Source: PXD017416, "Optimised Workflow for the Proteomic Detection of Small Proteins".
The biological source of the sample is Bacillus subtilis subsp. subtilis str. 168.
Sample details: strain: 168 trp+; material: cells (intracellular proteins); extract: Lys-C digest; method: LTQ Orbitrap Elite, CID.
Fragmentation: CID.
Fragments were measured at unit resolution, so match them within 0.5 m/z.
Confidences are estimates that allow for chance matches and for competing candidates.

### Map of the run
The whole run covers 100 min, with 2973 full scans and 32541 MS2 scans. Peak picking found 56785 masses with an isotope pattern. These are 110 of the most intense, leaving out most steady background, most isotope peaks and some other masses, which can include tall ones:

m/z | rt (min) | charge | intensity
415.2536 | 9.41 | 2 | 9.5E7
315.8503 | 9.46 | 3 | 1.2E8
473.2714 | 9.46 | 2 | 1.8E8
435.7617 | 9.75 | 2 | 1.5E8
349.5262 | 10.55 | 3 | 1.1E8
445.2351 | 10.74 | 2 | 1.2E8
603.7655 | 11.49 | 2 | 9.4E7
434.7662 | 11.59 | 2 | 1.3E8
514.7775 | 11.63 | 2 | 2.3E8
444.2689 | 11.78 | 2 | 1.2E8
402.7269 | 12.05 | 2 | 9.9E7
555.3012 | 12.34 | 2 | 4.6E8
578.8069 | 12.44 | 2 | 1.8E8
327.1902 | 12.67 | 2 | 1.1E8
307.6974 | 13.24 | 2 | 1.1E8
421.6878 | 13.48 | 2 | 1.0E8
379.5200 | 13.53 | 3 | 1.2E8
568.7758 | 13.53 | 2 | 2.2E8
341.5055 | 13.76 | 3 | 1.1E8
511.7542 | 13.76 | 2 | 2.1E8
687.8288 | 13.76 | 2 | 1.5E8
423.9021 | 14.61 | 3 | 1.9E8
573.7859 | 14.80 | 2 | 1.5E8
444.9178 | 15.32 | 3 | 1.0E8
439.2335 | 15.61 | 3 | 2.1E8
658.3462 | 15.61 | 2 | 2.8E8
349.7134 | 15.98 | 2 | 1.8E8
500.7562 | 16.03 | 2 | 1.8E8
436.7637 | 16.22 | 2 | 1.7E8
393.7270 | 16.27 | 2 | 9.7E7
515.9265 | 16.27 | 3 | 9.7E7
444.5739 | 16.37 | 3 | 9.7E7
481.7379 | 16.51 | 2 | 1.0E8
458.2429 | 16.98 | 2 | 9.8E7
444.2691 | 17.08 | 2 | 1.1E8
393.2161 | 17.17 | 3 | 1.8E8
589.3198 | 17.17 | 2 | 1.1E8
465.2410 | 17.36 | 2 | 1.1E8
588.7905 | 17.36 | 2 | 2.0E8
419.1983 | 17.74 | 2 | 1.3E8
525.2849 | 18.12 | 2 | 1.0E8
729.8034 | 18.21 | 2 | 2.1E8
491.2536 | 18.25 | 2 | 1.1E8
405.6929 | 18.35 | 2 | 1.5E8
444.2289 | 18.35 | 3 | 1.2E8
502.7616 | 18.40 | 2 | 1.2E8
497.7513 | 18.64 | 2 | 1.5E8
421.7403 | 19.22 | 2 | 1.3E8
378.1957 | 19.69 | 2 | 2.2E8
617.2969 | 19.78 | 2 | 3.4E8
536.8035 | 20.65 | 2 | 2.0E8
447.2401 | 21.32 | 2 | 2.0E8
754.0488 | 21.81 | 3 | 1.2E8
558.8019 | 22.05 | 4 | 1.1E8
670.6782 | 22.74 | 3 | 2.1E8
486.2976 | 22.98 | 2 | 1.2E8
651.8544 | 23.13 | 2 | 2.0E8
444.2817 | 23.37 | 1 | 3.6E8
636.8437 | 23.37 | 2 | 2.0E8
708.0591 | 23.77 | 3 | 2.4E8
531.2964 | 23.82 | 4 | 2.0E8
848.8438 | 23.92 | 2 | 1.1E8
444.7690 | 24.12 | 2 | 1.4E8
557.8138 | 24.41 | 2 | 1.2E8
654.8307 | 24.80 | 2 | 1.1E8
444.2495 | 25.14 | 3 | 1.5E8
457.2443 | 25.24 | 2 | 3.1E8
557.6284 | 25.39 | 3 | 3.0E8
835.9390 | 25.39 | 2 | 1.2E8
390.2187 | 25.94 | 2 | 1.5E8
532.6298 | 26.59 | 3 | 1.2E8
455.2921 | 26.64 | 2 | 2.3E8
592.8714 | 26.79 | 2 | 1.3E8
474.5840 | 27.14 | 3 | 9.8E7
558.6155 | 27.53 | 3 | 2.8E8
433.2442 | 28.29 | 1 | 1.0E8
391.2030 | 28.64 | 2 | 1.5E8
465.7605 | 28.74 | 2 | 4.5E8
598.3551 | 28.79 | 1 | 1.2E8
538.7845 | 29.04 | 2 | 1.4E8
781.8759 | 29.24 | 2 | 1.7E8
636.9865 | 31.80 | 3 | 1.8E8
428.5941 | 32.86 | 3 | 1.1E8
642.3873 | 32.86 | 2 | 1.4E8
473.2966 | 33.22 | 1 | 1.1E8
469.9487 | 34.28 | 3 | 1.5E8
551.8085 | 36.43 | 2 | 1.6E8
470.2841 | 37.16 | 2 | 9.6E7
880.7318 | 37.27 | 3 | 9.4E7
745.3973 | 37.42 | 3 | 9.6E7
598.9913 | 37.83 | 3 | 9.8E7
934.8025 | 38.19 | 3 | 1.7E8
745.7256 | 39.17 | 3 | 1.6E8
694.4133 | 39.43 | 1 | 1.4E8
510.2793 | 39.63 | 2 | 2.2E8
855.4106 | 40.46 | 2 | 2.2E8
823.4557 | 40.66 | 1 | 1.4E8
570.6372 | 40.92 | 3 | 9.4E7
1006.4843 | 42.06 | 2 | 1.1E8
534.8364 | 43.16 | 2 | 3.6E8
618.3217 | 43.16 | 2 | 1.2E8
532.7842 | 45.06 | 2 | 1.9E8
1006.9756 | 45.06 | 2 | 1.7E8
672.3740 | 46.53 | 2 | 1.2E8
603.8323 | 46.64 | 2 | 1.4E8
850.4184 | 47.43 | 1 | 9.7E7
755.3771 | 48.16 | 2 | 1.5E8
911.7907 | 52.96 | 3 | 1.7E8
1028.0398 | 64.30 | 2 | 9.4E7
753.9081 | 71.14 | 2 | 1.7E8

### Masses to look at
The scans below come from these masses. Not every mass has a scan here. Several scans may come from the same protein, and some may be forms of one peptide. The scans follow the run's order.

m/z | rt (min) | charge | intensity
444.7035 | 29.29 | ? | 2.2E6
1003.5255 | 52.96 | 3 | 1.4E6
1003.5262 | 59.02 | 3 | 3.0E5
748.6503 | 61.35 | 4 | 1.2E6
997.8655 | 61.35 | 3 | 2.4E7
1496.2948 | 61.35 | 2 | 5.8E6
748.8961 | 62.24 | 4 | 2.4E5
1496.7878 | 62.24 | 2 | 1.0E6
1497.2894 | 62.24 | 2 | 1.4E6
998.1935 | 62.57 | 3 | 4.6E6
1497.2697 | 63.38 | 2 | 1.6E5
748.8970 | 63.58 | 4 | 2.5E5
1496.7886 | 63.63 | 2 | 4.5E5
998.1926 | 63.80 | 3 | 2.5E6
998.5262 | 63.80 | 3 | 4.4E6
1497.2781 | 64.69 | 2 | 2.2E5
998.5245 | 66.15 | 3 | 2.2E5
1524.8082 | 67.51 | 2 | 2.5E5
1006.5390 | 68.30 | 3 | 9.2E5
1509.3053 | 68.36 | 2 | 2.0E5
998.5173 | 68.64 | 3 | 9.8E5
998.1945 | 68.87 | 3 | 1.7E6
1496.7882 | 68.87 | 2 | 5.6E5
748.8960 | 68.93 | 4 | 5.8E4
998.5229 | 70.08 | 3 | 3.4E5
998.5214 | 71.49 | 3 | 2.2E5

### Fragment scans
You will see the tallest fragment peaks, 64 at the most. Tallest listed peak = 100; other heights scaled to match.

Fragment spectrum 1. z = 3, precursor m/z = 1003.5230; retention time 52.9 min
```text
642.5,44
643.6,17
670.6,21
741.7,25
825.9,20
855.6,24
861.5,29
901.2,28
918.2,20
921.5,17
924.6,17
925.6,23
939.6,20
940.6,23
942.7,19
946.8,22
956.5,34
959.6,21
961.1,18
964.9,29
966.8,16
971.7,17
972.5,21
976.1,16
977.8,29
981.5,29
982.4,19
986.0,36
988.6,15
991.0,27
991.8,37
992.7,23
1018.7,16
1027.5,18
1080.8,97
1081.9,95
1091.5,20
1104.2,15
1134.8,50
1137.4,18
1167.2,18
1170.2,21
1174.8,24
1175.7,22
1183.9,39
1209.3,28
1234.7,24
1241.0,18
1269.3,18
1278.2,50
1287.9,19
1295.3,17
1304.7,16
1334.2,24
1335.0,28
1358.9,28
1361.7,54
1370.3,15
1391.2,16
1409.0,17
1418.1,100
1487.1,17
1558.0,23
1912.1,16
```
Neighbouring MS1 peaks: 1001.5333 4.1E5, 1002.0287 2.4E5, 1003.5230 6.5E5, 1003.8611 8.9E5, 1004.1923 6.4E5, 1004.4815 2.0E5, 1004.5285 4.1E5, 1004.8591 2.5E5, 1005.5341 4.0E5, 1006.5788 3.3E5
Fragment matches:
  642.5 y5
  643.6 y5 isotope
  670.6 b6
  741.7 y6
  855.6 y7
  861.5 y15 2+
  901.2 b17 2+
  918.2 y16 2+
  939.6 b9-NH3
  966.8 y8-NH3
  991.8 y17 2+
  1027.5 b10 or y18 2+
  1080.8 y9
  1091.5 y19 2+
  1134.8 y20 2+ or b21 2+
  1170.2 y21 2+
  1174.8 b11
  1175.7 b11 isotope
  1183.9 b22 2+
  1241.0 b23 2+
  1287.9 b12
  1304.7 b24 2+
  1358.9 b13
  1361.7 b25 2+
  1391.2 y25 2+
  1409.0 b26-H2O 2+
  1418.1 b26 2+
  1558.0 b15
Candidates, best first:
1. NNILSQASQAM(ox)LAQAN(deam)QQPQNVLQLLR (confidence 0.35)
2. NNILSQASQAM(ox)LAQANQ(deam)QPQNVLQLLR (confidence 0.25)
3. NNILSQASQAM(ox)LAQANQQ(deam)PQNVLQLLR (confidence 0.20)
4. NNILSQASQAM(ox)LAQ(deam)ANQQPQNVLQLLR (confidence 0.10)
Protein: Flagellin (hag, P02968)

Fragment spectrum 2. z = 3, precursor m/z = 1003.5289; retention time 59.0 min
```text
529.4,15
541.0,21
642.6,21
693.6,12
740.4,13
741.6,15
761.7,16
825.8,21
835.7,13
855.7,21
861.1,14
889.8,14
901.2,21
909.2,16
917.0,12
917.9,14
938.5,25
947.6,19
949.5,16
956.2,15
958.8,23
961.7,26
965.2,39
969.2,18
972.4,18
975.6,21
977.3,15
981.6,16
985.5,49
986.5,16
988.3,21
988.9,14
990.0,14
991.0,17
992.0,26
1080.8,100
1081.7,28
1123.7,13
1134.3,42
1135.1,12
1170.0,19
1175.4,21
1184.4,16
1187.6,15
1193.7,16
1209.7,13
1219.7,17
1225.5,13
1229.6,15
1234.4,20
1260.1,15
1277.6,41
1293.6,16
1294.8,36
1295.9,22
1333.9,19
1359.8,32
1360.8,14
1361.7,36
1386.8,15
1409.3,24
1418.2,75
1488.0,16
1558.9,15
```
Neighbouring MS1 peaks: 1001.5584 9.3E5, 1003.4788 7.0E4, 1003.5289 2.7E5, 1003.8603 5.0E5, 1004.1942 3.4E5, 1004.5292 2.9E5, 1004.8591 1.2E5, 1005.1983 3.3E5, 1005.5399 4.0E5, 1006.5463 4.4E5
Fragment matches:
  529.4 y4
  541.0 y9 2+
  642.6 y5
  741.6 y6
  761.7 y13 2+
  825.8 y14 2+
  855.7 y7
  861.1 y15 2+
  901.2 b17 2+
  917.9 y16 2+
  956.2 b18-H2O 2+
  965.2 b18 2+
  991.0 y17 2+
  1080.8 y9
  1081.7 y9 isotope
  1184.4 b22 2+
  1234.4 y22 2+
  1277.6 y23 2+
  1359.8 b13
  1360.8 b13 isotope
  1418.2 b26 2+
  1558.9 b15
Candidates, best first:
1. NNILSQASQ(deam)AM(ox)LAQANQQPQNVLQLLR (confidence 0.30)
2. NNILSQ(deam)ASQAM(ox)LAQANQQPQNVLQLLR (confidence 0.25)
3. N(deam)NILSQASQAM(ox)LAQANQQPQNVLQLLR (confidence 0.15)
4. NN(deam)ILSQASQAM(ox)LAQANQQPQNVLQLLR (confidence 0.10)
Protein: Flagellin (hag, P02968), if the peptide is right

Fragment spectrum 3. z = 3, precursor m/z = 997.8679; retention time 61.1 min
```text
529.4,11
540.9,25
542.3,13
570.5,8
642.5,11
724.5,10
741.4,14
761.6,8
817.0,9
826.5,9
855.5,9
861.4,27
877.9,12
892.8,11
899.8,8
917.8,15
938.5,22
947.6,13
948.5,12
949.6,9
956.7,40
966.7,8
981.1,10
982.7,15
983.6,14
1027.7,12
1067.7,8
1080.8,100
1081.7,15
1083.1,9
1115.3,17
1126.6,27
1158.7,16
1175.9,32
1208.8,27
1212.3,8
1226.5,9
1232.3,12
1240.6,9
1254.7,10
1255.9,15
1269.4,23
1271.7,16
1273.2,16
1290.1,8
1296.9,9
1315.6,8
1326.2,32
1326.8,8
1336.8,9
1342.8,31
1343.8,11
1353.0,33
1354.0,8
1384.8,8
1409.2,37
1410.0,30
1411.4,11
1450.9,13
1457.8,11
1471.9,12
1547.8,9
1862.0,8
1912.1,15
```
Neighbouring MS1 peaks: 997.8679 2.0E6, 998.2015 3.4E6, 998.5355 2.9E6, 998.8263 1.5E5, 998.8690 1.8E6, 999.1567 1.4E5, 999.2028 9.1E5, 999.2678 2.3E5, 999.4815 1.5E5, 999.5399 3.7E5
Fragment matches:
  529.4 y4
  540.9 y9 2+
  542.3 b5
  642.5 y5
  724.5 y6-NH3 or b7-NH3
  741.4 b7 or y6
  761.6 y13 2+
  855.5 y7
  861.4 y15 2+
  892.8 b17 2+
  917.8 y16 2+
  938.5 b9-H2O
  947.6 b18-H2O 2+
  956.7 b18 2+ or b9
  966.7 y8-NH3
  1027.7 b10
  1080.8 y9
  1081.7 y9 isotope
  1158.7 b11
  1175.9 b22 2+
  1208.8 y10
  1232.3 b23 2+
  1254.7 b12-NH3
  1269.4 y23 2+
  1271.7 b12
  1326.2 y24 2+
  1336.8 y11
  1342.8 b13
  1343.8 b13 isotope
  1353.0 b25 2+
  1409.2 b26 2+
  1450.9 y12
  1912.1 b18
Candidates, best first:
1. NNILSQASQAMLAQANQQPQNVLQLLR (confidence 0.99)
Protein: Flagellin (hag, P02968)

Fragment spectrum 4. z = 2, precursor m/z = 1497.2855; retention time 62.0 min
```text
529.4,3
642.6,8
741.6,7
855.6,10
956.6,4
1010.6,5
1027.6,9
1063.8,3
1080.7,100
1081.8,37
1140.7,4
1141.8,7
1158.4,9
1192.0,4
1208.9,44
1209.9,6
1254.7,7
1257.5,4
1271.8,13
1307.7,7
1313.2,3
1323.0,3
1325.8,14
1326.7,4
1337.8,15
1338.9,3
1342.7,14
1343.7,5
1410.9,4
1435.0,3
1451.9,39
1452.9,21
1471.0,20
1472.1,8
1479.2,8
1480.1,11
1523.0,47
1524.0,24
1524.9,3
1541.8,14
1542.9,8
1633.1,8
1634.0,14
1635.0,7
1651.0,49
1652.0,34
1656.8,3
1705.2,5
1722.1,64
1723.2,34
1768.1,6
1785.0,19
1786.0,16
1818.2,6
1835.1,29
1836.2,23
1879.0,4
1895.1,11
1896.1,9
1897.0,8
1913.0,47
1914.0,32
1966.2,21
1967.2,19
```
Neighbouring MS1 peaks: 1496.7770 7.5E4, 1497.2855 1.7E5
Fragment matches:
  529.4 y4
  642.6 y5
  855.6 y7
  956.6 b9
  1010.6 b10-NH3
  1027.6 b10
  1063.8 y9-NH3
  1080.7 y9
  1081.8 y9 isotope
  1140.7 b11-H2O
  1141.8 b11-NH3
  1208.9 y10
  1209.9 y10 isotope
  1254.7 b12-NH3
  1271.8 b12
  1325.8 b13-NH3
  1326.7 b13-NH3 isotope
  1337.8 y11
  1338.9 y11 isotope
  1342.7 b13
  1343.7 b13 isotope
  1435.0 y12-NH3
  1451.9 y12
  1471.0 b14
  1472.1 b14 isotope
  1523.0 y13
  1524.0 y13 isotope
  1541.8 b15
  1542.9 b15 isotope
  1633.1 y14-H2O
  1634.0 y14-NH3
  1635.0 y14-NH3 isotope
  1651.0 y14
  1652.0 y14 isotope
  1722.1 y15
  1723.2 y15 isotope
  1768.1 b17-NH3
  1785.0 b17
  1786.0 b17 isotope
  1818.2 y16-NH3
  1835.1 y16
  1836.2 y16 isotope
  1895.1 b18-H2O
  1896.1 b18-H2O isotope
  1913.0 b18
  1914.0 b18 isotope
  1966.2 y17
  1967.2 y17 isotope
Candidates, best first:
1. NNILSQASQAMLAQANQ(deam)QPQNVLQLLR with an M+1 precursor (confidence 0.55)
2. NNILSQASQAMLAQAN(deam)QQPQNVLQLLR with an M+1 precursor (confidence 0.30)
Protein: Flagellin (hag, P02968)

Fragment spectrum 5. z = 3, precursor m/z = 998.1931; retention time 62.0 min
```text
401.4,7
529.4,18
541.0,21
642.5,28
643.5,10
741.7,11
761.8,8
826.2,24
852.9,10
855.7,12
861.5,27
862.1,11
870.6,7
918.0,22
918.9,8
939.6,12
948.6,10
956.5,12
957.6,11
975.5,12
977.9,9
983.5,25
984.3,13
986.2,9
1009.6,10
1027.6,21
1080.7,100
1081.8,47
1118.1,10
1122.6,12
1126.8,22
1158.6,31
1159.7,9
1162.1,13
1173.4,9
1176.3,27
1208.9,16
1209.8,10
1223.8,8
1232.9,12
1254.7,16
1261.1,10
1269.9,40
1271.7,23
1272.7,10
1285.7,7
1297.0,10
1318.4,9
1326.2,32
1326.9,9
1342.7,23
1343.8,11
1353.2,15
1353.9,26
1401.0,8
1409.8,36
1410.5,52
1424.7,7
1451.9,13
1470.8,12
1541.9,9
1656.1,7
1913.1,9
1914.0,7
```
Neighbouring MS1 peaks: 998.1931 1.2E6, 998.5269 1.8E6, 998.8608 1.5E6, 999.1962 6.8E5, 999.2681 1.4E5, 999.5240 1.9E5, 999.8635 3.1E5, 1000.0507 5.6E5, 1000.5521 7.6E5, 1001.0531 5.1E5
Fragment matches:
  401.4 y3
  529.4 y4
  541.0 y9 2+
  642.5 y5
  643.5 y5 isotope
  741.7 y6
  826.2 y14 2+
  855.7 y7
  861.5 y15 2+
  918.0 y16 2+
  939.6 b9-NH3
  956.5 b9
  983.5 y17 2+ or y8
  1009.6 b10-H2O
  1027.6 b10
  1080.7 y9
  1081.8 y9 isotope
  1126.8 y20 2+ or b21 2+
  1158.6 b11
  1159.7 b11 isotope
  1162.1 y21 2+
  1176.3 b22 2+
  1223.8 b23-H2O 2+
  1232.9 b23 2+
  1254.7 b12-NH3
  1269.9 y23 2+
  1271.7 b12
  1272.7 b12 isotope
  1297.0 b24 2+
  1326.2 y24 2+
  1342.7 b13
  1343.8 b13 isotope
  1353.2 b25 2+
  1401.0 b26-H2O 2+
  1409.8 b26 2+
  1451.9 y12
  1470.8 b14
  1541.9 b15
  1913.1 b18
  1914.0 b18 isotope
Candidates, best first:
1. NNILSQASQAMLAQANQ(deam)QPQNVLQLLR (confidence 0.35)
2. NNILSQASQAMLAQANQQ(deam)PQNVLQLLR (confidence 0.25)
3. NNILSQASQAMLAQAN(deam)QQPQNVLQLLR (confidence 0.25)
4. NNILSQASQAMLAQANQQPQ(deam)NVLQLLR (confidence 0.10)
Protein: Flagellin (hag, P02968)

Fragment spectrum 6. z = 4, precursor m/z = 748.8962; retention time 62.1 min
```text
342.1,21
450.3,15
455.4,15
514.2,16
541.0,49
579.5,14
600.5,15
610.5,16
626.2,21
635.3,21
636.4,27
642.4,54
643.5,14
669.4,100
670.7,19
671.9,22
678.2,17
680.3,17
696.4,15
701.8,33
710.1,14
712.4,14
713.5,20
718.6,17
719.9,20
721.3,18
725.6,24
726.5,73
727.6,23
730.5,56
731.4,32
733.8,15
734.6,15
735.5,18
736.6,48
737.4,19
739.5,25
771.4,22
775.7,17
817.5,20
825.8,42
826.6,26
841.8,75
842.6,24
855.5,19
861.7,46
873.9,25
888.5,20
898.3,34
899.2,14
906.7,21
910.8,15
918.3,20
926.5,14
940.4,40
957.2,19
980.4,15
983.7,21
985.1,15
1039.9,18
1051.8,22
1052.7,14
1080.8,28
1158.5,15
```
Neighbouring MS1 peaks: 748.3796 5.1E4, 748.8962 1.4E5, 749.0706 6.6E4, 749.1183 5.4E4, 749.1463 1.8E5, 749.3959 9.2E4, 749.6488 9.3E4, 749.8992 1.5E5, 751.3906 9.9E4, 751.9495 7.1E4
Fragment matches:
  342.1 b3
  455.4 b4
  541.0 y9 2+
  642.4 y5
  643.5 y5 isotope
  669.4 y11 2+
  671.9 b13 2+
  726.5 y12 2+
  771.4 b15 2+
  825.8 y14 2+
  855.5 y7
  861.7 y15 2+
  918.3 y16 2+
  957.2 b18 2+
  983.7 y8 or y17 2+
  1080.8 y9
  1158.5 b11
Candidates, best first:
1. NNILSQASQAMLAQANQ(deam)QPQNVLQLLR (confidence 0.15)
2. NNILSQASQAMLAQANQQ(deam)PQNVLQLLR (confidence 0.15)
3. NNILSQASQAMLAQAN(deam)QQPQNVLQLLR (confidence 0.10)
Protein: Flagellin (hag, P02968), if the peptide is right

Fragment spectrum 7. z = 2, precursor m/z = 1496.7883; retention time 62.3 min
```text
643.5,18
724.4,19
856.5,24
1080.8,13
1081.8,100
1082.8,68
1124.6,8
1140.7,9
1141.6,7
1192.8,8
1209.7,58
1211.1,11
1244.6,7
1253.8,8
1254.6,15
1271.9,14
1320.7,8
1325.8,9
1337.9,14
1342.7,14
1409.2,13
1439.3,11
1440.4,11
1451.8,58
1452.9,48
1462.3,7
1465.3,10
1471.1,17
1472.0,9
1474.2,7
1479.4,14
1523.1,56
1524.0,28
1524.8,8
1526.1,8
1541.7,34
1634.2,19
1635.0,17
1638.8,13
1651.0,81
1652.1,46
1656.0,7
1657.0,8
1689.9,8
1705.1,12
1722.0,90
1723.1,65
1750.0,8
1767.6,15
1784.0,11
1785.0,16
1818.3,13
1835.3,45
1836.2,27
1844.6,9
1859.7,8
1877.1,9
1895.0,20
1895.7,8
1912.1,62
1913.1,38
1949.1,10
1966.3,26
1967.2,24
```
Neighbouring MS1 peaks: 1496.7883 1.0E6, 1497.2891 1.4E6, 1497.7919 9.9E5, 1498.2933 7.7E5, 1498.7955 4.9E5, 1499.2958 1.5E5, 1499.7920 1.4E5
Against scan 3, this peptide measures about 0.98 Da heavier. The peaks in common include that scan's b12, b13 and b18.
Fragment matches:
  643.5 y5
  724.4 b7-NH3
  856.5 y7
  1081.8 y9
  1082.8 y9 isotope
  1140.7 b11-H2O
  1192.8 y10-NH3
  1209.7 y10
  1253.8 b12-H2O
  1254.6 b12-NH3
  1271.9 b12
  1320.7 y11-NH3
  1325.8 b13-NH3
  1337.9 y11
  1342.7 b13
  1451.8 y12
  1452.9 y12 isotope
  1471.1 b14
  1472.0 b14 isotope
  1523.1 y13
  1524.0 y13 isotope
  1541.7 b15
  1638.8 b16-NH3
  1651.0 y14
  1652.1 y14 isotope
  1656.0 b16
  1657.0 b16 isotope
  1705.1 y15-NH3
  1722.0 y15
  1723.1 y15 isotope
  1784.0 b17
  1835.3 y16
  1836.2 y16 isotope
  1895.0 b18-NH3
  1912.1 b18
  1913.1 b18 isotope
  1949.1 y17-NH3
  1966.3 y17
  1967.2 y17 isotope
Candidates, best first:
1. NNILSQASQAMLAQANQQPQNVLQ(deam)LLR (confidence 0.80)
2. NNILSQASQAMLAQANQQPQN(deam)VLQLLR (confidence 0.10)
Protein: Flagellin (hag, P02968)

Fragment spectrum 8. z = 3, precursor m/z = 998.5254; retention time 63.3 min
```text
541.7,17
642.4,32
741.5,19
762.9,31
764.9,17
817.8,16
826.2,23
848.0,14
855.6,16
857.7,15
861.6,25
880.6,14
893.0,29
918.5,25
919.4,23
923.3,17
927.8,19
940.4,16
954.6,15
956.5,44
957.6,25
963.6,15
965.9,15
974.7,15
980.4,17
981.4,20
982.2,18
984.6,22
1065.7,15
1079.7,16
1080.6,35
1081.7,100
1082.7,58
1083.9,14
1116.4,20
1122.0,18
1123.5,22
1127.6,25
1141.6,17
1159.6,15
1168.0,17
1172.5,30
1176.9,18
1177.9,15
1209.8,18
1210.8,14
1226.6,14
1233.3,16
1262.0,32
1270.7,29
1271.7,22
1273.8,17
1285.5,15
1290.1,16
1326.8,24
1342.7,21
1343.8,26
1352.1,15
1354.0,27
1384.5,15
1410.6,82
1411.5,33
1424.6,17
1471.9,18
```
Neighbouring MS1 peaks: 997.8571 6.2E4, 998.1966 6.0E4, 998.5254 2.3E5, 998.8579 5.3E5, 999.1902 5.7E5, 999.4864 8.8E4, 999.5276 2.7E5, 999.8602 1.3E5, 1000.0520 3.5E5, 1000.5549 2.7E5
Fragment matches:
  642.4 y5
  741.5 y6
  762.9 b15-H2O 2+
  826.2 y14 2+
  855.6 y7
  861.6 y15 2+
  893.0 b17 2+
  984.6 y8
  1081.7 y9
  1082.7 y9 isotope
  1141.6 b11-H2O
  1159.6 b11
  1176.9 b22 2+
  1209.8 y10
  1210.8 y10 isotope
  1233.3 b23 2+
  1326.8 y24 2+
  1343.8 b13
  1354.0 b25 2+
  1410.6 b26 2+
  1471.9 b14
Candidates, best first:
1. NNILSQ(deam)ASQAMLAQANQQPQ(deam)NVLQLLR (confidence 0.15)
2. N(deam)NILSQASQAMLAQANQQPQ(deam)NVLQLLR (confidence 0.15)
3. NNILSQASQ(deam)AMLAQANQQPQ(deam)NVLQLLR (confidence 0.15)
4. NNILSQASQAMLAQANQ(deam)QPQ(deam)NVLQLLR (confidence 0.05)
Protein: Flagellin (hag, P02968), if the peptide is right

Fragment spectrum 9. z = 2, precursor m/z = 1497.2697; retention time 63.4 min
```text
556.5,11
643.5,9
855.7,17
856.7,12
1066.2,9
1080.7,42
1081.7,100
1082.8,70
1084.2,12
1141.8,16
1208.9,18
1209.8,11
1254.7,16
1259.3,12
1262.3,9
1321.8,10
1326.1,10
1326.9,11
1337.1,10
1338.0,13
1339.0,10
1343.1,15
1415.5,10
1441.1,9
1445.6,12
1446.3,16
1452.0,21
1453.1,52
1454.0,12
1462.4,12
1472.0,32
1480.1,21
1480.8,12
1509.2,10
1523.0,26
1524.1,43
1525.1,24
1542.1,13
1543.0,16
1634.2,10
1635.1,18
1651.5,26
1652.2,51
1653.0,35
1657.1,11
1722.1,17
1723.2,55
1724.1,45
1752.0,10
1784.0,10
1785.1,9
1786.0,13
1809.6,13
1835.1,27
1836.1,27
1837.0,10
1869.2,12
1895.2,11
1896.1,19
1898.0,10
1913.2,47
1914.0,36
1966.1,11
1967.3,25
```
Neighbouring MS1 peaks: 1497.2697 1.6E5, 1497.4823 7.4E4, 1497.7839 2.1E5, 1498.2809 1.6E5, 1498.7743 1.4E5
Fragment matches:
  643.5 y5
  1081.7 y9
  1082.8 y9 isotope
  1141.8 b11-NH3
  1254.7 b12-NH3
  1326.9 y24 2+
  1338.0 y11
  1339.0 y11 isotope
  1453.1 y12
  1524.1 y13
  1525.1 y13 isotope
  1542.1 b15
  1635.1 y14-NH3
  1652.2 y14
  1653.0 y14 isotope
  1657.1 b16
  1723.2 y15
  1724.1 y15 isotope
  1895.2 b18-H2O
  1896.1 b18-NH3
  1913.2 b18
  1914.0 b18 isotope
  1967.3 y17
Candidates, best first:
1. NNILSQASQAMLAQAN(deam)QQPQNVLQ(deam)LLR (confidence 0.20)
2. NNILSQASQAMLAQ(deam)ANQQPQNVLQ(deam)LLR (confidence 0.15)
3. NNILSQASQAMLAQ(deam)ANQ(deam)QPQNVLQLLR (confidence 0.05)
4. NNILSQASQAMLAQAN(deam)Q(deam)QPQNVLQLLR (confidence 0.05)
Protein: Flagellin (hag, P02968), if the peptide is right

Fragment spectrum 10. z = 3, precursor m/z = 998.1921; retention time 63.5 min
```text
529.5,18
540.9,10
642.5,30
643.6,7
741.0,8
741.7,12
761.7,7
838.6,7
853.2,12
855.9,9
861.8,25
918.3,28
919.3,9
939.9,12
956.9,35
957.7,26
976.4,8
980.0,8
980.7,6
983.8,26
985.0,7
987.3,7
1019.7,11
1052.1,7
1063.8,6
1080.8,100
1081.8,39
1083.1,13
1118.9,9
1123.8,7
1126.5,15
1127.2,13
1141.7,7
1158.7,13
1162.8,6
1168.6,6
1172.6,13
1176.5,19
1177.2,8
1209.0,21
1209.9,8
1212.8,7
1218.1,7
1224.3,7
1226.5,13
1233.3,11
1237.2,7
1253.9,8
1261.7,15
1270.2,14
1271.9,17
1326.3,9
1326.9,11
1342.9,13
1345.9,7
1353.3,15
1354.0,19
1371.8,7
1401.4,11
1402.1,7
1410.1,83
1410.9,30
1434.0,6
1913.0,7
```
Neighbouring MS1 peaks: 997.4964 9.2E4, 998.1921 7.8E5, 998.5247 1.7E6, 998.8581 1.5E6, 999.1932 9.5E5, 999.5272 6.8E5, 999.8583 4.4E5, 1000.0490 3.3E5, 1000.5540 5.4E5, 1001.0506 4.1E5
Fragment matches:
  529.5 y4
  642.5 y5
  643.6 y5 isotope
  741.7 y6 or b7
  838.6 y7-NH3
  855.9 y7
  861.8 y15 2+
  918.3 y16 2+
  956.9 b9 or b18 2+
  983.8 y8 or y17 2+
  1063.8 y9-NH3
  1080.8 y9
  1081.8 y9 isotope
  1083.1 y19 2+
  1141.7 b11-NH3
  1158.7 b11
  1176.5 b22 2+
  1209.0 y10
  1209.9 y10 isotope
  1226.5 y22 2+
  1253.9 b12-H2O
  1271.9 b12
  1326.3 y24 2+
  1342.9 b13
  1353.3 b25 2+
  1410.1 b26 2+
  1434.0 y12-H2O
  1913.0 b18
Candidates, best first:
1. NNILSQASQAMLAQAN(deam)QQPQNVLQLLR (confidence 0.30)
2. NNILSQASQAMLAQANQ(deam)QPQNVLQLLR (confidence 0.25)
3. NNILSQASQAMLAQ(deam)ANQQPQNVLQLLR (confidence 0.25)
4. NNILSQASQAMLAQANQQ(deam)PQNVLQLLR (confidence 0.10)
Protein: Flagellin (hag, P02968)

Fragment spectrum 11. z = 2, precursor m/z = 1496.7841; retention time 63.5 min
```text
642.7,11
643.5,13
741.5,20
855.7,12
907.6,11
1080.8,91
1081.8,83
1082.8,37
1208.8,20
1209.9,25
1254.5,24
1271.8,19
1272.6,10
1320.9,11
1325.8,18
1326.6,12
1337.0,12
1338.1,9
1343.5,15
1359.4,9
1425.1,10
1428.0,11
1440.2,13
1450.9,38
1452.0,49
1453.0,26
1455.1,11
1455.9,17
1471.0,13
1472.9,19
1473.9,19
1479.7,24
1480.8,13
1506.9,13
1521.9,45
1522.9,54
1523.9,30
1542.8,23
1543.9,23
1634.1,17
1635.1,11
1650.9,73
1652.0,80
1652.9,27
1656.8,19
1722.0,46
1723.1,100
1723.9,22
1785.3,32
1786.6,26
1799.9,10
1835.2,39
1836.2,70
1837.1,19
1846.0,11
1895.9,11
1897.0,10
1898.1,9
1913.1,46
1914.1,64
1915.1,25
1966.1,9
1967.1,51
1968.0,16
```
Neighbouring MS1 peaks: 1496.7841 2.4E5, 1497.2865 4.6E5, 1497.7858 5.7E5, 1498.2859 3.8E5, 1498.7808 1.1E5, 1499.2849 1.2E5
Fragment matches:
  642.7 y5
  741.5 b7 or y6
  855.7 y7
  1080.8 y9
  1208.8 y10
  1271.8 b12
  1325.8 b13-NH3
  1326.6 y24 2+
  1337.0 y11
  1338.1 y11 isotope
  1440.2 y26 2+
  1452.0 y12
  1453.0 y12 isotope
  1471.0 b14
  1522.9 y13
  1523.9 y13 isotope
  1650.9 y14
  1652.0 y14 isotope
  1656.8 b16
  1722.0 y15
  1835.2 y16
  1895.9 b18-NH3
  1897.0 b18-NH3 isotope
  1913.1 b18
  1914.1 b18 isotope
  1966.1 y17
Candidates, best first:
1. NNILSQASQAMLAQAN(deam)QQPQNVLQLLR (confidence 0.45)
2. NNILSQASQAMLAQ(deam)ANQQPQNVLQLLR (confidence 0.45)
Protein: Flagellin (hag, P02968)

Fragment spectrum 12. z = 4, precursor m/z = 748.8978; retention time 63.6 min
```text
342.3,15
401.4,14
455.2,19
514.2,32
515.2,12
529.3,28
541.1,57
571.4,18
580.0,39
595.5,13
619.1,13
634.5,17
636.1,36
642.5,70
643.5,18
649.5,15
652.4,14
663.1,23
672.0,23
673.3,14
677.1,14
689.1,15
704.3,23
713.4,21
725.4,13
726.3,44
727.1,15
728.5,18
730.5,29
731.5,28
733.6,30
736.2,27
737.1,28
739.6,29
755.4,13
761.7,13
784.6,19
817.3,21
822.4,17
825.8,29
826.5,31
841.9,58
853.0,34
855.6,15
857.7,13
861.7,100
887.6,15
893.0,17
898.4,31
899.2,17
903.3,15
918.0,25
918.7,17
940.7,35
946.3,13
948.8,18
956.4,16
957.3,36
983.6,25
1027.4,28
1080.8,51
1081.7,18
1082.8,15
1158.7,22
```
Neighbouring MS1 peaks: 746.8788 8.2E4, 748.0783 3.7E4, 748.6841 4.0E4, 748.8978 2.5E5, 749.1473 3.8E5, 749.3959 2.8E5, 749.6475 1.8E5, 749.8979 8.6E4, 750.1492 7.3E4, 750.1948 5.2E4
Fragment matches:
  342.3 b3
  401.4 y3
  455.2 b4
  529.3 y4
  541.1 y9 2+
  642.5 y5
  643.5 y5 isotope
  652.4 b6-H2O
  672.0 b13 2+
  736.2 b14 2+
  825.8 y14 2+
  855.6 y7
  861.7 y15 2+
  893.0 b17 2+
  918.0 y16 2+
  956.4 b9
  957.3 b18 2+
  983.6 y8 or y17 2+
  1027.4 b10
  1080.8 y9
  1081.7 y9 isotope
  1158.7 b11
Candidates, best first:
1. NNILSQASQAMLAQAN(deam)QQPQNVLQLLR (confidence 0.40)
2. NNILSQASQAMLAQANQ(deam)QPQNVLQLLR (confidence 0.30)
3. NNILSQASQAMLAQ(deam)ANQQPQNVLQLLR (confidence 0.20)
Protein: Flagellin (hag, P02968)

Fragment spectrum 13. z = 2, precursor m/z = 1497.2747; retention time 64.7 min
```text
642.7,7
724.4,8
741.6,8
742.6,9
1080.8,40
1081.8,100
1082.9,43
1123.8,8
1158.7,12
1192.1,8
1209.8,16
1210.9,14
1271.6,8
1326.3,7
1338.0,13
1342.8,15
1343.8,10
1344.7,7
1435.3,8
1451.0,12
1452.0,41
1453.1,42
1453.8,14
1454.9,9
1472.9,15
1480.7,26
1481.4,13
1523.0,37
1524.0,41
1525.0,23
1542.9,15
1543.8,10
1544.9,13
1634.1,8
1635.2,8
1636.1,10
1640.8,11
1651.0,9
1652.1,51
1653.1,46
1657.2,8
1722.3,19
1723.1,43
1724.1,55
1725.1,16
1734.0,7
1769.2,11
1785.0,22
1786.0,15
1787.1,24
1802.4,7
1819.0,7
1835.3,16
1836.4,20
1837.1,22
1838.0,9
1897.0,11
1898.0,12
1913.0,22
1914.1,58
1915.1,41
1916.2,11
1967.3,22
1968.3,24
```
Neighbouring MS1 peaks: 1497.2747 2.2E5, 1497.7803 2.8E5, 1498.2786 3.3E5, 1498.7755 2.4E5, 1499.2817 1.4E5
Fragment matches:
  642.7 y5
  741.6 b7
  1080.8 y9
  1158.7 b11
  1209.8 y10
  1210.9 y10 isotope
  1271.6 b12
  1338.0 y11
  1342.8 b13
  1343.8 b13 isotope
  1452.0 y12
  1453.1 y12 isotope
  1523.0 y13
  1524.0 y13 isotope
  1542.9 b15
  1543.8 b15 isotope
  1634.1 y14-H2O
  1635.2 y14-H2O isotope
  1652.1 y14
  1653.1 y14 isotope
  1657.2 b16
  1723.1 y15
  1724.1 y15 isotope
  1785.0 b17
  1786.0 b17 isotope
  1819.0 y16-NH3
  1897.0 b18-NH3
  1898.0 b18-NH3 isotope
  1914.1 b18
  1915.1 b18 isotope
  1967.3 y17
  1968.3 y17 isotope
Candidates, best first:
1. NNILSQASQAMLAQ(deam)ANQQ(deam)PQNVLQLLR (confidence 0.30)
2. NNILSQASQAMLAQ(deam)ANQQPQN(deam)VLQLLR (confidence 0.15)
3. NNILSQASQAMLAQ(deam)ANQQPQNVLQ(deam)LLR (confidence 0.10)
4. NNILSQASQAMLAQ(deam)ANQQPQ(deam)NVLQLLR (confidence 0.10)
Protein: Flagellin (hag, P02968), if the peptide is right

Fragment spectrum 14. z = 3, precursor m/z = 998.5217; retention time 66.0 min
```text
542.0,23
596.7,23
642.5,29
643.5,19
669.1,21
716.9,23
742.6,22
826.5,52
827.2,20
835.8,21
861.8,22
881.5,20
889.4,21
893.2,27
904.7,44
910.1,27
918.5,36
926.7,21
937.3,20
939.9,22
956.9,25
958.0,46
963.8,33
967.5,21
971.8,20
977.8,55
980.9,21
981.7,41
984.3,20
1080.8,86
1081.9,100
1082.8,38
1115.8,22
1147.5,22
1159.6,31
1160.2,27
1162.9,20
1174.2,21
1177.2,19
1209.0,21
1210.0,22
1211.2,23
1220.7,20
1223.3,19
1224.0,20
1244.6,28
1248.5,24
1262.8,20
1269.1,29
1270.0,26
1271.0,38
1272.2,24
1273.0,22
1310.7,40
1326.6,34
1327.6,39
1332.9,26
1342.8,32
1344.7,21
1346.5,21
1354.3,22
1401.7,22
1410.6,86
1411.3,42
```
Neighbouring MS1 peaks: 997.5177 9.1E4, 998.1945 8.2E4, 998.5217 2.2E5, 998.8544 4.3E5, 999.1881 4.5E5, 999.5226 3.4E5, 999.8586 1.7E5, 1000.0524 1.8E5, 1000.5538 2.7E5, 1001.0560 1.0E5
Fragment matches:
  742.6 y6
  826.5 y14 2+
  861.8 y15 2+
  893.2 b17 2+
  918.5 y16 2+
  956.9 b18 2+
  984.3 y17 2+
  1081.9 y9
  1082.8 y9 isotope
  1162.9 y21 2+
  1326.6 y24 2+
  1342.8 b13
  1344.7 b25-H2O 2+
  1410.6 b26 2+
Candidates, best first:
1. NNILSQASQAMLAQAN(deam)QQPQNVLQ(deam)LLR (confidence 0.10)
2. NNILSQASQAMLAQANQ(deam)QPQNVLQ(deam)LLR (confidence 0.10)
3. NNILSQASQAMLAQ(deam)ANQQPQNVLQ(deam)LLR (confidence 0.05)
4. NNILSQASQAMLAQAN(deam)QQPQN(deam)VLQLLR (confidence 0.05)
Protein: Flagellin (hag, P02968), if the peptide is right

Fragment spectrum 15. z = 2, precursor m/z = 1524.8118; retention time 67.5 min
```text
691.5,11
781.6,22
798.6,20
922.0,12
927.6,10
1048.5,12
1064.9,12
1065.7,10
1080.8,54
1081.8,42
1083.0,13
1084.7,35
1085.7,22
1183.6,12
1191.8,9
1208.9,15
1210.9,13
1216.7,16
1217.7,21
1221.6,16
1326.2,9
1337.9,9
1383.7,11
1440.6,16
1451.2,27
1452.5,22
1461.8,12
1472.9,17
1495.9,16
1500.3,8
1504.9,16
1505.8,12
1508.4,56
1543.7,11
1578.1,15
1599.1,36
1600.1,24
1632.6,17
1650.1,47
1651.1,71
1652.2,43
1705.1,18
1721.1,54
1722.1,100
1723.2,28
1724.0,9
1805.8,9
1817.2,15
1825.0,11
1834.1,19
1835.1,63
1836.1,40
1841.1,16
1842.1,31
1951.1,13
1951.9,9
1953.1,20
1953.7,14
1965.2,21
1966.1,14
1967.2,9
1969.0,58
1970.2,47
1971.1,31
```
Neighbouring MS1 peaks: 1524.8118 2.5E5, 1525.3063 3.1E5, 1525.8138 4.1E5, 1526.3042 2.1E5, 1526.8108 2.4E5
Fragment matches:
  781.6 b7-NH3
  798.6 b7
  1080.8 y9
  1081.8 y9 isotope
  1084.7 b10
  1085.7 b10 isotope
  1191.8 y10-NH3
  1208.9 y10
  1504.9 y13-NH3
  1505.8 y13-NH3 isotope
  1599.1 b15
  1600.1 b15 isotope
  1650.1 y14
  1721.1 y15
  1834.1 y16
  1841.1 b17
  1951.1 b18-H2O
  1951.9 b18-H2O isotope
  1965.2 y17
  1966.1 y17 isotope
  1969.0 b18
  1970.2 b18 isotope
Candidates, best first:
1. (cam)-NNILSQASQAMLAQANQQPQNVLQLLR (confidence 0.35)
Protein: Flagellin (hag, P02968), if the peptide is right

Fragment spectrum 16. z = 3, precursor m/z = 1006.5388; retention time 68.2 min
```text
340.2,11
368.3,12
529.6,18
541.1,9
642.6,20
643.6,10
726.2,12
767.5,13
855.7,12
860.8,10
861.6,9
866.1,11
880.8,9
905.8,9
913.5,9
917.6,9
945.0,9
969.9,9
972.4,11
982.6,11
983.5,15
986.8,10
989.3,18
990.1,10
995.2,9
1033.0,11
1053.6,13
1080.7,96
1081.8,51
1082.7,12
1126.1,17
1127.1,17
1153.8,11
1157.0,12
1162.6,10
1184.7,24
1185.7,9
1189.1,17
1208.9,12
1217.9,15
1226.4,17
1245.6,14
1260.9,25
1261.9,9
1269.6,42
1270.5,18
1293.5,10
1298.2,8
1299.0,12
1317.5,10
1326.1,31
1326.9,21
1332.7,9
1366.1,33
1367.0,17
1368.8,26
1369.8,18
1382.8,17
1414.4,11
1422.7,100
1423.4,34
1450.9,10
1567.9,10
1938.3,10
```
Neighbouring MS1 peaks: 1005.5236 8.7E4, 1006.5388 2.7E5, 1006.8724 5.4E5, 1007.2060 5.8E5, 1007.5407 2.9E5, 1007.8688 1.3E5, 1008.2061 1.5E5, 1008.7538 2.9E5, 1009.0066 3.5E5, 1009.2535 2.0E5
Relative to scan 3, this peptide measures about 26.01 Da heavier. Recurring here: scan 3's y7, y9, y9 2+, y10, y12, y16 2+, y23 2+ and y24 2+. Moved by the same mass, divided by the ion's charge: that scan's b10 to 1053.6, b11 to 1184.7, b13 to 1368.8, b17 2+ to 905.8, b23 2+ to 1245.6.
Fragment matches:
  368.3 b3
  529.6 y4
  541.1 y9 2+
  642.6 y5
  643.6 y5 isotope
  726.2 y12 2+
  767.5 b7
  855.7 y7
  905.8 b17 2+
  917.6 y16 2+
  969.9 b18 2+
  982.6 b9
  1053.6 b10
  1080.7 y9
  1081.8 y9 isotope
  1126.1 y20 2+
  1184.7 b11
  1185.7 b11 isotope
  1208.9 y10
  1245.6 b23 2+
  1269.6 y23 2+
  1326.1 y24 2+
  1366.1 b25 2+
  1368.8 b13
  1369.8 b13 isotope
  1422.7 b26 2+
  1450.9 y12
  1567.9 b15
Candidates, best first:
1. (+26)-NNILSQASQAMLAQANQQPQNVLQLLR (confidence 0.85)
Protein: Flagellin (hag, P02968)

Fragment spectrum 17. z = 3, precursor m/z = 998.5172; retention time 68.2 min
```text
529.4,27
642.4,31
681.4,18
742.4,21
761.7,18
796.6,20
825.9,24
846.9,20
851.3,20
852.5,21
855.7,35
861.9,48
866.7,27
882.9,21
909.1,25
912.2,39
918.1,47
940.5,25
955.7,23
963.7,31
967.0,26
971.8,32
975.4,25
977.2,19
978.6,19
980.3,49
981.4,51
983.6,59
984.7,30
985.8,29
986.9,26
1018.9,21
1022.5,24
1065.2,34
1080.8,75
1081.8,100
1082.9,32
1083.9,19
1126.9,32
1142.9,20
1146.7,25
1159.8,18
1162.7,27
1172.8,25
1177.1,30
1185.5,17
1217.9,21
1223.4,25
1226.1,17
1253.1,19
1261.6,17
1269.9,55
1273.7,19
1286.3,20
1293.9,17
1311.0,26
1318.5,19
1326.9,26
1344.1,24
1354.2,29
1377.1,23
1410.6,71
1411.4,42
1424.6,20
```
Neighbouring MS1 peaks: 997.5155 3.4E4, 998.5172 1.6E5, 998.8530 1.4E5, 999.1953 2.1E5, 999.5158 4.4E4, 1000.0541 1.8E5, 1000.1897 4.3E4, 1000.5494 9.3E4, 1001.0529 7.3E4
Fragment matches:
  529.4 y4
  642.4 y5
  742.4 b7
  825.9 y14 2+
  855.7 y7
  861.9 y15 2+
  918.1 y16 2+
  940.5 b9-NH3
  983.6 y17 2+
  1081.8 y9
  1082.9 y9 isotope
  1126.9 y20 2+ or b21 2+
  1159.8 b11
  1226.1 y22 2+
  1269.9 y23 2+
  1410.6 b26 2+
Candidates, best first:
1. N(deam)NILSQASQAMLAQANQQPQ(deam)NVLQLLR (confidence 0.15)
2. N(deam)NILSQASQAMLAQAN(deam)QQPQNVLQLLR (confidence 0.10)
3. NN(deam)ILSQASQAMLAQANQQPQ(deam)NVLQLLR (confidence 0.10)
4. N(deam)NILSQASQAMLAQANQ(deam)QPQNVLQLLR (confidence 0.05)
Protein: Flagellin (hag, P02968), if the peptide is right

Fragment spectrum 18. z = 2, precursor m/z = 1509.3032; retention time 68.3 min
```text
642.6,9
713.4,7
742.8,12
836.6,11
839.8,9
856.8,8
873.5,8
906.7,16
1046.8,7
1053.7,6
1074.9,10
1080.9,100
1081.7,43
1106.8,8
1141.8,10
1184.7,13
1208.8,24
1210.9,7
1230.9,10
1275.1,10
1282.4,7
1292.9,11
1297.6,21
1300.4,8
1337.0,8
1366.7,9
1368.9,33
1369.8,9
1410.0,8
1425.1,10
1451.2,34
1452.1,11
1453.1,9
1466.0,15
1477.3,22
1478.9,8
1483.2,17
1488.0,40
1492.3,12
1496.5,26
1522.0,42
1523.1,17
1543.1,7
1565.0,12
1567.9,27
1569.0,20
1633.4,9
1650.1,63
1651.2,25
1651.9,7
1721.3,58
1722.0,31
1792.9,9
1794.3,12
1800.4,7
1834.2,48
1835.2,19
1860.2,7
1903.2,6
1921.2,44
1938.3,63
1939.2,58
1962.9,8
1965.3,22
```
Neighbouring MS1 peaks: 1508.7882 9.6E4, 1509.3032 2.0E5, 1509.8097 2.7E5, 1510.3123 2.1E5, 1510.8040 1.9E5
Fragment matches: none
Candidates, best first: unidentified

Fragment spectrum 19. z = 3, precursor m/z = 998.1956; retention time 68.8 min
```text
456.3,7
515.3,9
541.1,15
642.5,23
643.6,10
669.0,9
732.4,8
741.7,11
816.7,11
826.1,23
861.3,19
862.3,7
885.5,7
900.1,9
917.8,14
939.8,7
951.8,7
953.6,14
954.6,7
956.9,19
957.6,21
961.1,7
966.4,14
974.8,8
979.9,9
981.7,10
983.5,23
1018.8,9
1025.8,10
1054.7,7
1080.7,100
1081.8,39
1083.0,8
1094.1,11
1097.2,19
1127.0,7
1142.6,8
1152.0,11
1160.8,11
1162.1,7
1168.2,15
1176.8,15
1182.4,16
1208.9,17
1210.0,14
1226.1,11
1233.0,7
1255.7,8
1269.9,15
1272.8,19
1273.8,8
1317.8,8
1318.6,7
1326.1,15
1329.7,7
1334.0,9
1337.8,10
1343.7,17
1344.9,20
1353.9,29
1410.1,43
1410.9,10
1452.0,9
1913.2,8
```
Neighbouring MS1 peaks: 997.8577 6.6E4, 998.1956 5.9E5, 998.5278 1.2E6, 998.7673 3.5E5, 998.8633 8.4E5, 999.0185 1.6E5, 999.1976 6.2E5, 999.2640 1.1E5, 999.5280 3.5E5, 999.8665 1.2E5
Against scan 3, this peptide measures about 0.98 Da heavier. Shared peaks include that scan's y5, y9, y9 2+, y10, y15 2+, y16 2+ and y24 2+.
Fragment matches:
  541.1 y9 2+
  642.5 y5
  643.6 y5 isotope
  669.0 y11 2+
  741.7 y6
  861.3 y15 2+
  917.8 y16 2+
  956.9 b18 2+
  983.5 y8 or y17 2+
  1018.8 y18 2+
  1080.7 y9
  1081.8 y9 isotope
  1083.0 y19 2+
  1142.6 b11-NH3
  1162.1 y21 2+
  1208.9 y10
  1210.0 y10 isotope
  1226.1 y22 2+
  1233.0 b23 2+
  1255.7 b12-NH3
  1269.9 y23 2+
  1272.8 b12
  1273.8 b12 isotope
  1326.1 y24 2+
  1343.7 b13
  1410.1 b26 2+
  1913.2 b18
Candidates, best first:
1. NNILSQASQ(deam)AMLAQANQQPQNVLQLLR (confidence 0.85)
2. NNILSQ(deam)ASQAMLAQANQQPQNVLQLLR (confidence 0.05)
Protein: Flagellin (hag, P02968)

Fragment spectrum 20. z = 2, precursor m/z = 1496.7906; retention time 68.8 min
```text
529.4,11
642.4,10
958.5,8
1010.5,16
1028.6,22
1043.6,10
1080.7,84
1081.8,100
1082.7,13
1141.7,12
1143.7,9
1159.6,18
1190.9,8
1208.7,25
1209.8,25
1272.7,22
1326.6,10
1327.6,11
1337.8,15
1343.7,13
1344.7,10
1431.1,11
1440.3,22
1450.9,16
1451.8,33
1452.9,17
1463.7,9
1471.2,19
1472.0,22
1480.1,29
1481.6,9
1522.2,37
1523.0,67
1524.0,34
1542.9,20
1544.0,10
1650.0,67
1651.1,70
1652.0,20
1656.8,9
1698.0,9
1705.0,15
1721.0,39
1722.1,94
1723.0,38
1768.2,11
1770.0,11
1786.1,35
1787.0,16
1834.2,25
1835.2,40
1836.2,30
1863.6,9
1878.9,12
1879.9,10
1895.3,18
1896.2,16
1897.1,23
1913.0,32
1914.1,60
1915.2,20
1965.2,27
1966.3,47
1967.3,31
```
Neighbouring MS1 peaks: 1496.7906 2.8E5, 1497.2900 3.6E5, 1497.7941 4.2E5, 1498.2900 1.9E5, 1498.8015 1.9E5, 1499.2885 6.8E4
Fragment matches:
  529.4 y4
  1010.5 b10-H2O
  1028.6 b10
  1080.7 y9
  1141.7 b11-H2O
  1159.6 b11
  1190.9 y10-H2O
  1208.7 y10
  1272.7 b12
  1343.7 b13
  1344.7 b13 isotope
  1450.9 y12
  1542.9 b15
  1544.0 b15 isotope
  1650.0 y14
  1651.1 y14 isotope
  1656.8 b16
  1721.0 y15
  1834.2 y16
  1913.0 b18
  1965.2 y17
Candidates, best first:
1. N(deam)NILSQASQAMLAQANQQPQNVLQLLR (confidence 0.40)
2. NN(deam)ILSQASQAMLAQANQQPQNVLQLLR (confidence 0.30)
3. NNILSQ(deam)ASQAMLAQANQQPQNVLQLLR (confidence 0.10)
4. NNILSQASQ(deam)AMLAQANQQPQNVLQLLR (confidence 0.05)
Protein: Flagellin (hag, P02968)

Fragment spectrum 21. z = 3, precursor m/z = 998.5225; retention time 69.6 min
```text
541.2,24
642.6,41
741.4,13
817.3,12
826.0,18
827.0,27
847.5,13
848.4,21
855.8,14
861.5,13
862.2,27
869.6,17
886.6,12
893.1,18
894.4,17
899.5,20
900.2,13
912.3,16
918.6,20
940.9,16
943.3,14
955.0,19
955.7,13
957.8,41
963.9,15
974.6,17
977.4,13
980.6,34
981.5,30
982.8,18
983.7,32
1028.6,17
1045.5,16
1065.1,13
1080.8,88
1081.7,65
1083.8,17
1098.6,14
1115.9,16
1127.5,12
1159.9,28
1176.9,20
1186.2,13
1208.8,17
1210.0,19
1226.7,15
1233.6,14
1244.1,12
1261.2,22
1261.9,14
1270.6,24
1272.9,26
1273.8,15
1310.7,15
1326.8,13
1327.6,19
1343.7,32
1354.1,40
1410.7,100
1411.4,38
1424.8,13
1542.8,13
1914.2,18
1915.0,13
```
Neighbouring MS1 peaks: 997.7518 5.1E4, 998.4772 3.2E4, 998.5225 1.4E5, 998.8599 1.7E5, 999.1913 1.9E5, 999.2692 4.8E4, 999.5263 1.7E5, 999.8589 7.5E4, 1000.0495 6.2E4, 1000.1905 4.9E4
Fragment matches:
  541.2 y9 2+
  642.6 y5
  741.4 b7
  826.0 y14 2+
  855.8 y7
  861.5 y15 2+
  957.8 b18 2+
  983.7 y8
  1028.6 b10
  1080.8 y9
  1081.7 y9 isotope
  1083.8 y19 2+
  1127.5 y20 2+ or b21 2+
  1176.9 b22 2+
  1208.8 y10
  1226.7 y22 2+
  1233.6 b23 2+
  1270.6 y23 2+
  1326.8 y24 2+ or b13-NH3
  1343.7 b13
  1354.1 b25 2+
  1410.7 b26 2+
  1542.8 b15
  1914.2 b18
  1915.0 b18 isotope
Candidates, best first:
1. NNILSQASQ(deam)AMLAQANQ(deam)QPQNVLQLLR (confidence 0.15)
2. NNILSQASQ(deam)AMLAQAN(deam)QQPQNVLQLLR (confidence 0.15)
3. NNILSQASQ(deam)AMLAQANQQPQ(deam)NVLQLLR (confidence 0.10)
4. NNILSQ(deam)ASQAMLAQANQ(deam)QPQNVLQLLR (confidence 0.10)
Protein: Flagellin (hag, P02968), if the peptide is right

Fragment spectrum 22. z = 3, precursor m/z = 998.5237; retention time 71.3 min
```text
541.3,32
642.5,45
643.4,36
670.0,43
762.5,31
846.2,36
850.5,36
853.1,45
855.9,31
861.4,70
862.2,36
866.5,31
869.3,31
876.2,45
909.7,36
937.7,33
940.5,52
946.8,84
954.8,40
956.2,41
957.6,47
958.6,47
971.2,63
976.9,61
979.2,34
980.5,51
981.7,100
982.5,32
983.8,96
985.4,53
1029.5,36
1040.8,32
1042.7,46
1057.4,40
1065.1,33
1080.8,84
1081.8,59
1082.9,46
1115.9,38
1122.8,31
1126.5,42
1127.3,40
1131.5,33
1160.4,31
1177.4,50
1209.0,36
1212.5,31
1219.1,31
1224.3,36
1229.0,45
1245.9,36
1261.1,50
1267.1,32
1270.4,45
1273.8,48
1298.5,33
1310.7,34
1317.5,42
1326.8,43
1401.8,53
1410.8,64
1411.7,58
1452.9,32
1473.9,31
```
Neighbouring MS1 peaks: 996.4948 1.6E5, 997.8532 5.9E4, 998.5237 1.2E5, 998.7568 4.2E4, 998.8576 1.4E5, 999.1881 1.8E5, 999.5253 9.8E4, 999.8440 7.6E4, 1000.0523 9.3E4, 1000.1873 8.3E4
Fragment matches:
  642.5 y5
  861.4 y15 2+
  957.6 b18 2+
  983.8 y8
  1029.5 b10
  1080.8 y9
  1081.8 y9 isotope
  1209.0 y10
  1273.8 b12
Candidates, best first:
1. N(deam)NILSQASQ(deam)AMLAQANQQPQNVLQLLR (confidence 0.25)
2. NNILSQ(deam)ASQ(deam)AMLAQANQQPQNVLQLLR (confidence 0.20)
3. NN(deam)ILSQASQ(deam)AMLAQANQQPQNVLQLLR (confidence 0.10)
4. N(deam)N(deam)ILSQASQAMLAQANQQPQNVLQLLR (confidence 0.10)
Protein: Flagellin (hag, P02968), if the peptide is right

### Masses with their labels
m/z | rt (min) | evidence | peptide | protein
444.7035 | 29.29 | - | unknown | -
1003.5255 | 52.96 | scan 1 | NNILSQASQAM(ox)LAQAN(deam)QQPQNVLQLLR (site uncertain) | hag
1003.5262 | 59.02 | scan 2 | NNILSQASQ(deam)AM(ox)LAQANQQPQNVLQLLR (only a guess) | hag, if the peptide is right
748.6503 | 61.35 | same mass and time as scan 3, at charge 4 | NNILSQASQAMLAQANQQPQNVLQLLR | hag
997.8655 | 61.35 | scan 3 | NNILSQASQAMLAQANQQPQNVLQLLR | hag
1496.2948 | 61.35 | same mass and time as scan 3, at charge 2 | NNILSQASQAMLAQANQQPQNVLQLLR | hag
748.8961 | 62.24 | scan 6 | NNILSQASQAMLAQANQ(deam)QPQNVLQLLR (only a guess) | hag, if the peptide is right
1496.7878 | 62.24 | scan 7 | NNILSQASQAMLAQANQQPQNVLQ(deam)LLR (site uncertain) | hag
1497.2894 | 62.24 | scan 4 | NNILSQASQAMLAQANQ(deam)QPQNVLQLLR with an M+1 precursor (uncertain) | hag
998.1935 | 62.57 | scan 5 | NNILSQASQAMLAQANQ(deam)QPQNVLQLLR (site uncertain) | hag
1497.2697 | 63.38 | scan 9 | NNILSQASQAMLAQAN(deam)QQPQNVLQ(deam)LLR (only a guess) | hag, if the peptide is right
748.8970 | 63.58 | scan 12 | NNILSQASQAMLAQAN(deam)QQPQNVLQLLR (site uncertain) | hag
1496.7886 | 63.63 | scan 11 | NNILSQASQAMLAQAN(deam)QQPQNVLQLLR (site uncertain) | hag
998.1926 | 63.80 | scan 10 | NNILSQASQAMLAQAN(deam)QQPQNVLQLLR (site uncertain) | hag
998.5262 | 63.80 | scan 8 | NNILSQ(deam)ASQAMLAQANQQPQ(deam)NVLQLLR (only a guess) | hag, if the peptide is right
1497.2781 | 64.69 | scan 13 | NNILSQASQAMLAQ(deam)ANQQ(deam)PQNVLQLLR (only a guess) | hag, if the peptide is right
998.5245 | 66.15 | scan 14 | NNILSQASQAMLAQAN(deam)QQPQNVLQ(deam)LLR (only a guess) | hag, if the peptide is right
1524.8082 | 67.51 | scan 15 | (cam)-NNILSQASQAMLAQANQQPQNVLQLLR (only a guess) | hag, if the peptide is right
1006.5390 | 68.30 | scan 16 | (+26)-NNILSQASQAMLAQANQQPQNVLQLLR | hag
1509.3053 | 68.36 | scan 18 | unknown | -
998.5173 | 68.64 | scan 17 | N(deam)NILSQASQAMLAQANQQPQ(deam)NVLQLLR (only a guess) | hag, if the peptide is right
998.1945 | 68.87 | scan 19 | NNILSQASQ(deam)AMLAQANQQPQNVLQLLR (site uncertain) | hag
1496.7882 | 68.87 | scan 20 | N(deam)NILSQASQAMLAQANQQPQNVLQLLR (site uncertain) | hag
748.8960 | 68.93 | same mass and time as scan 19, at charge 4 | NNILSQASQ(deam)AMLAQANQQPQNVLQLLR (site uncertain) | hag
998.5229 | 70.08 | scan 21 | NNILSQASQ(deam)AMLAQANQ(deam)QPQNVLQLLR (only a guess) | hag, if the peptide is right
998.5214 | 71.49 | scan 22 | N(deam)NILSQASQ(deam)AMLAQANQQPQNVLQLLR (only a guess) | hag, if the peptide is right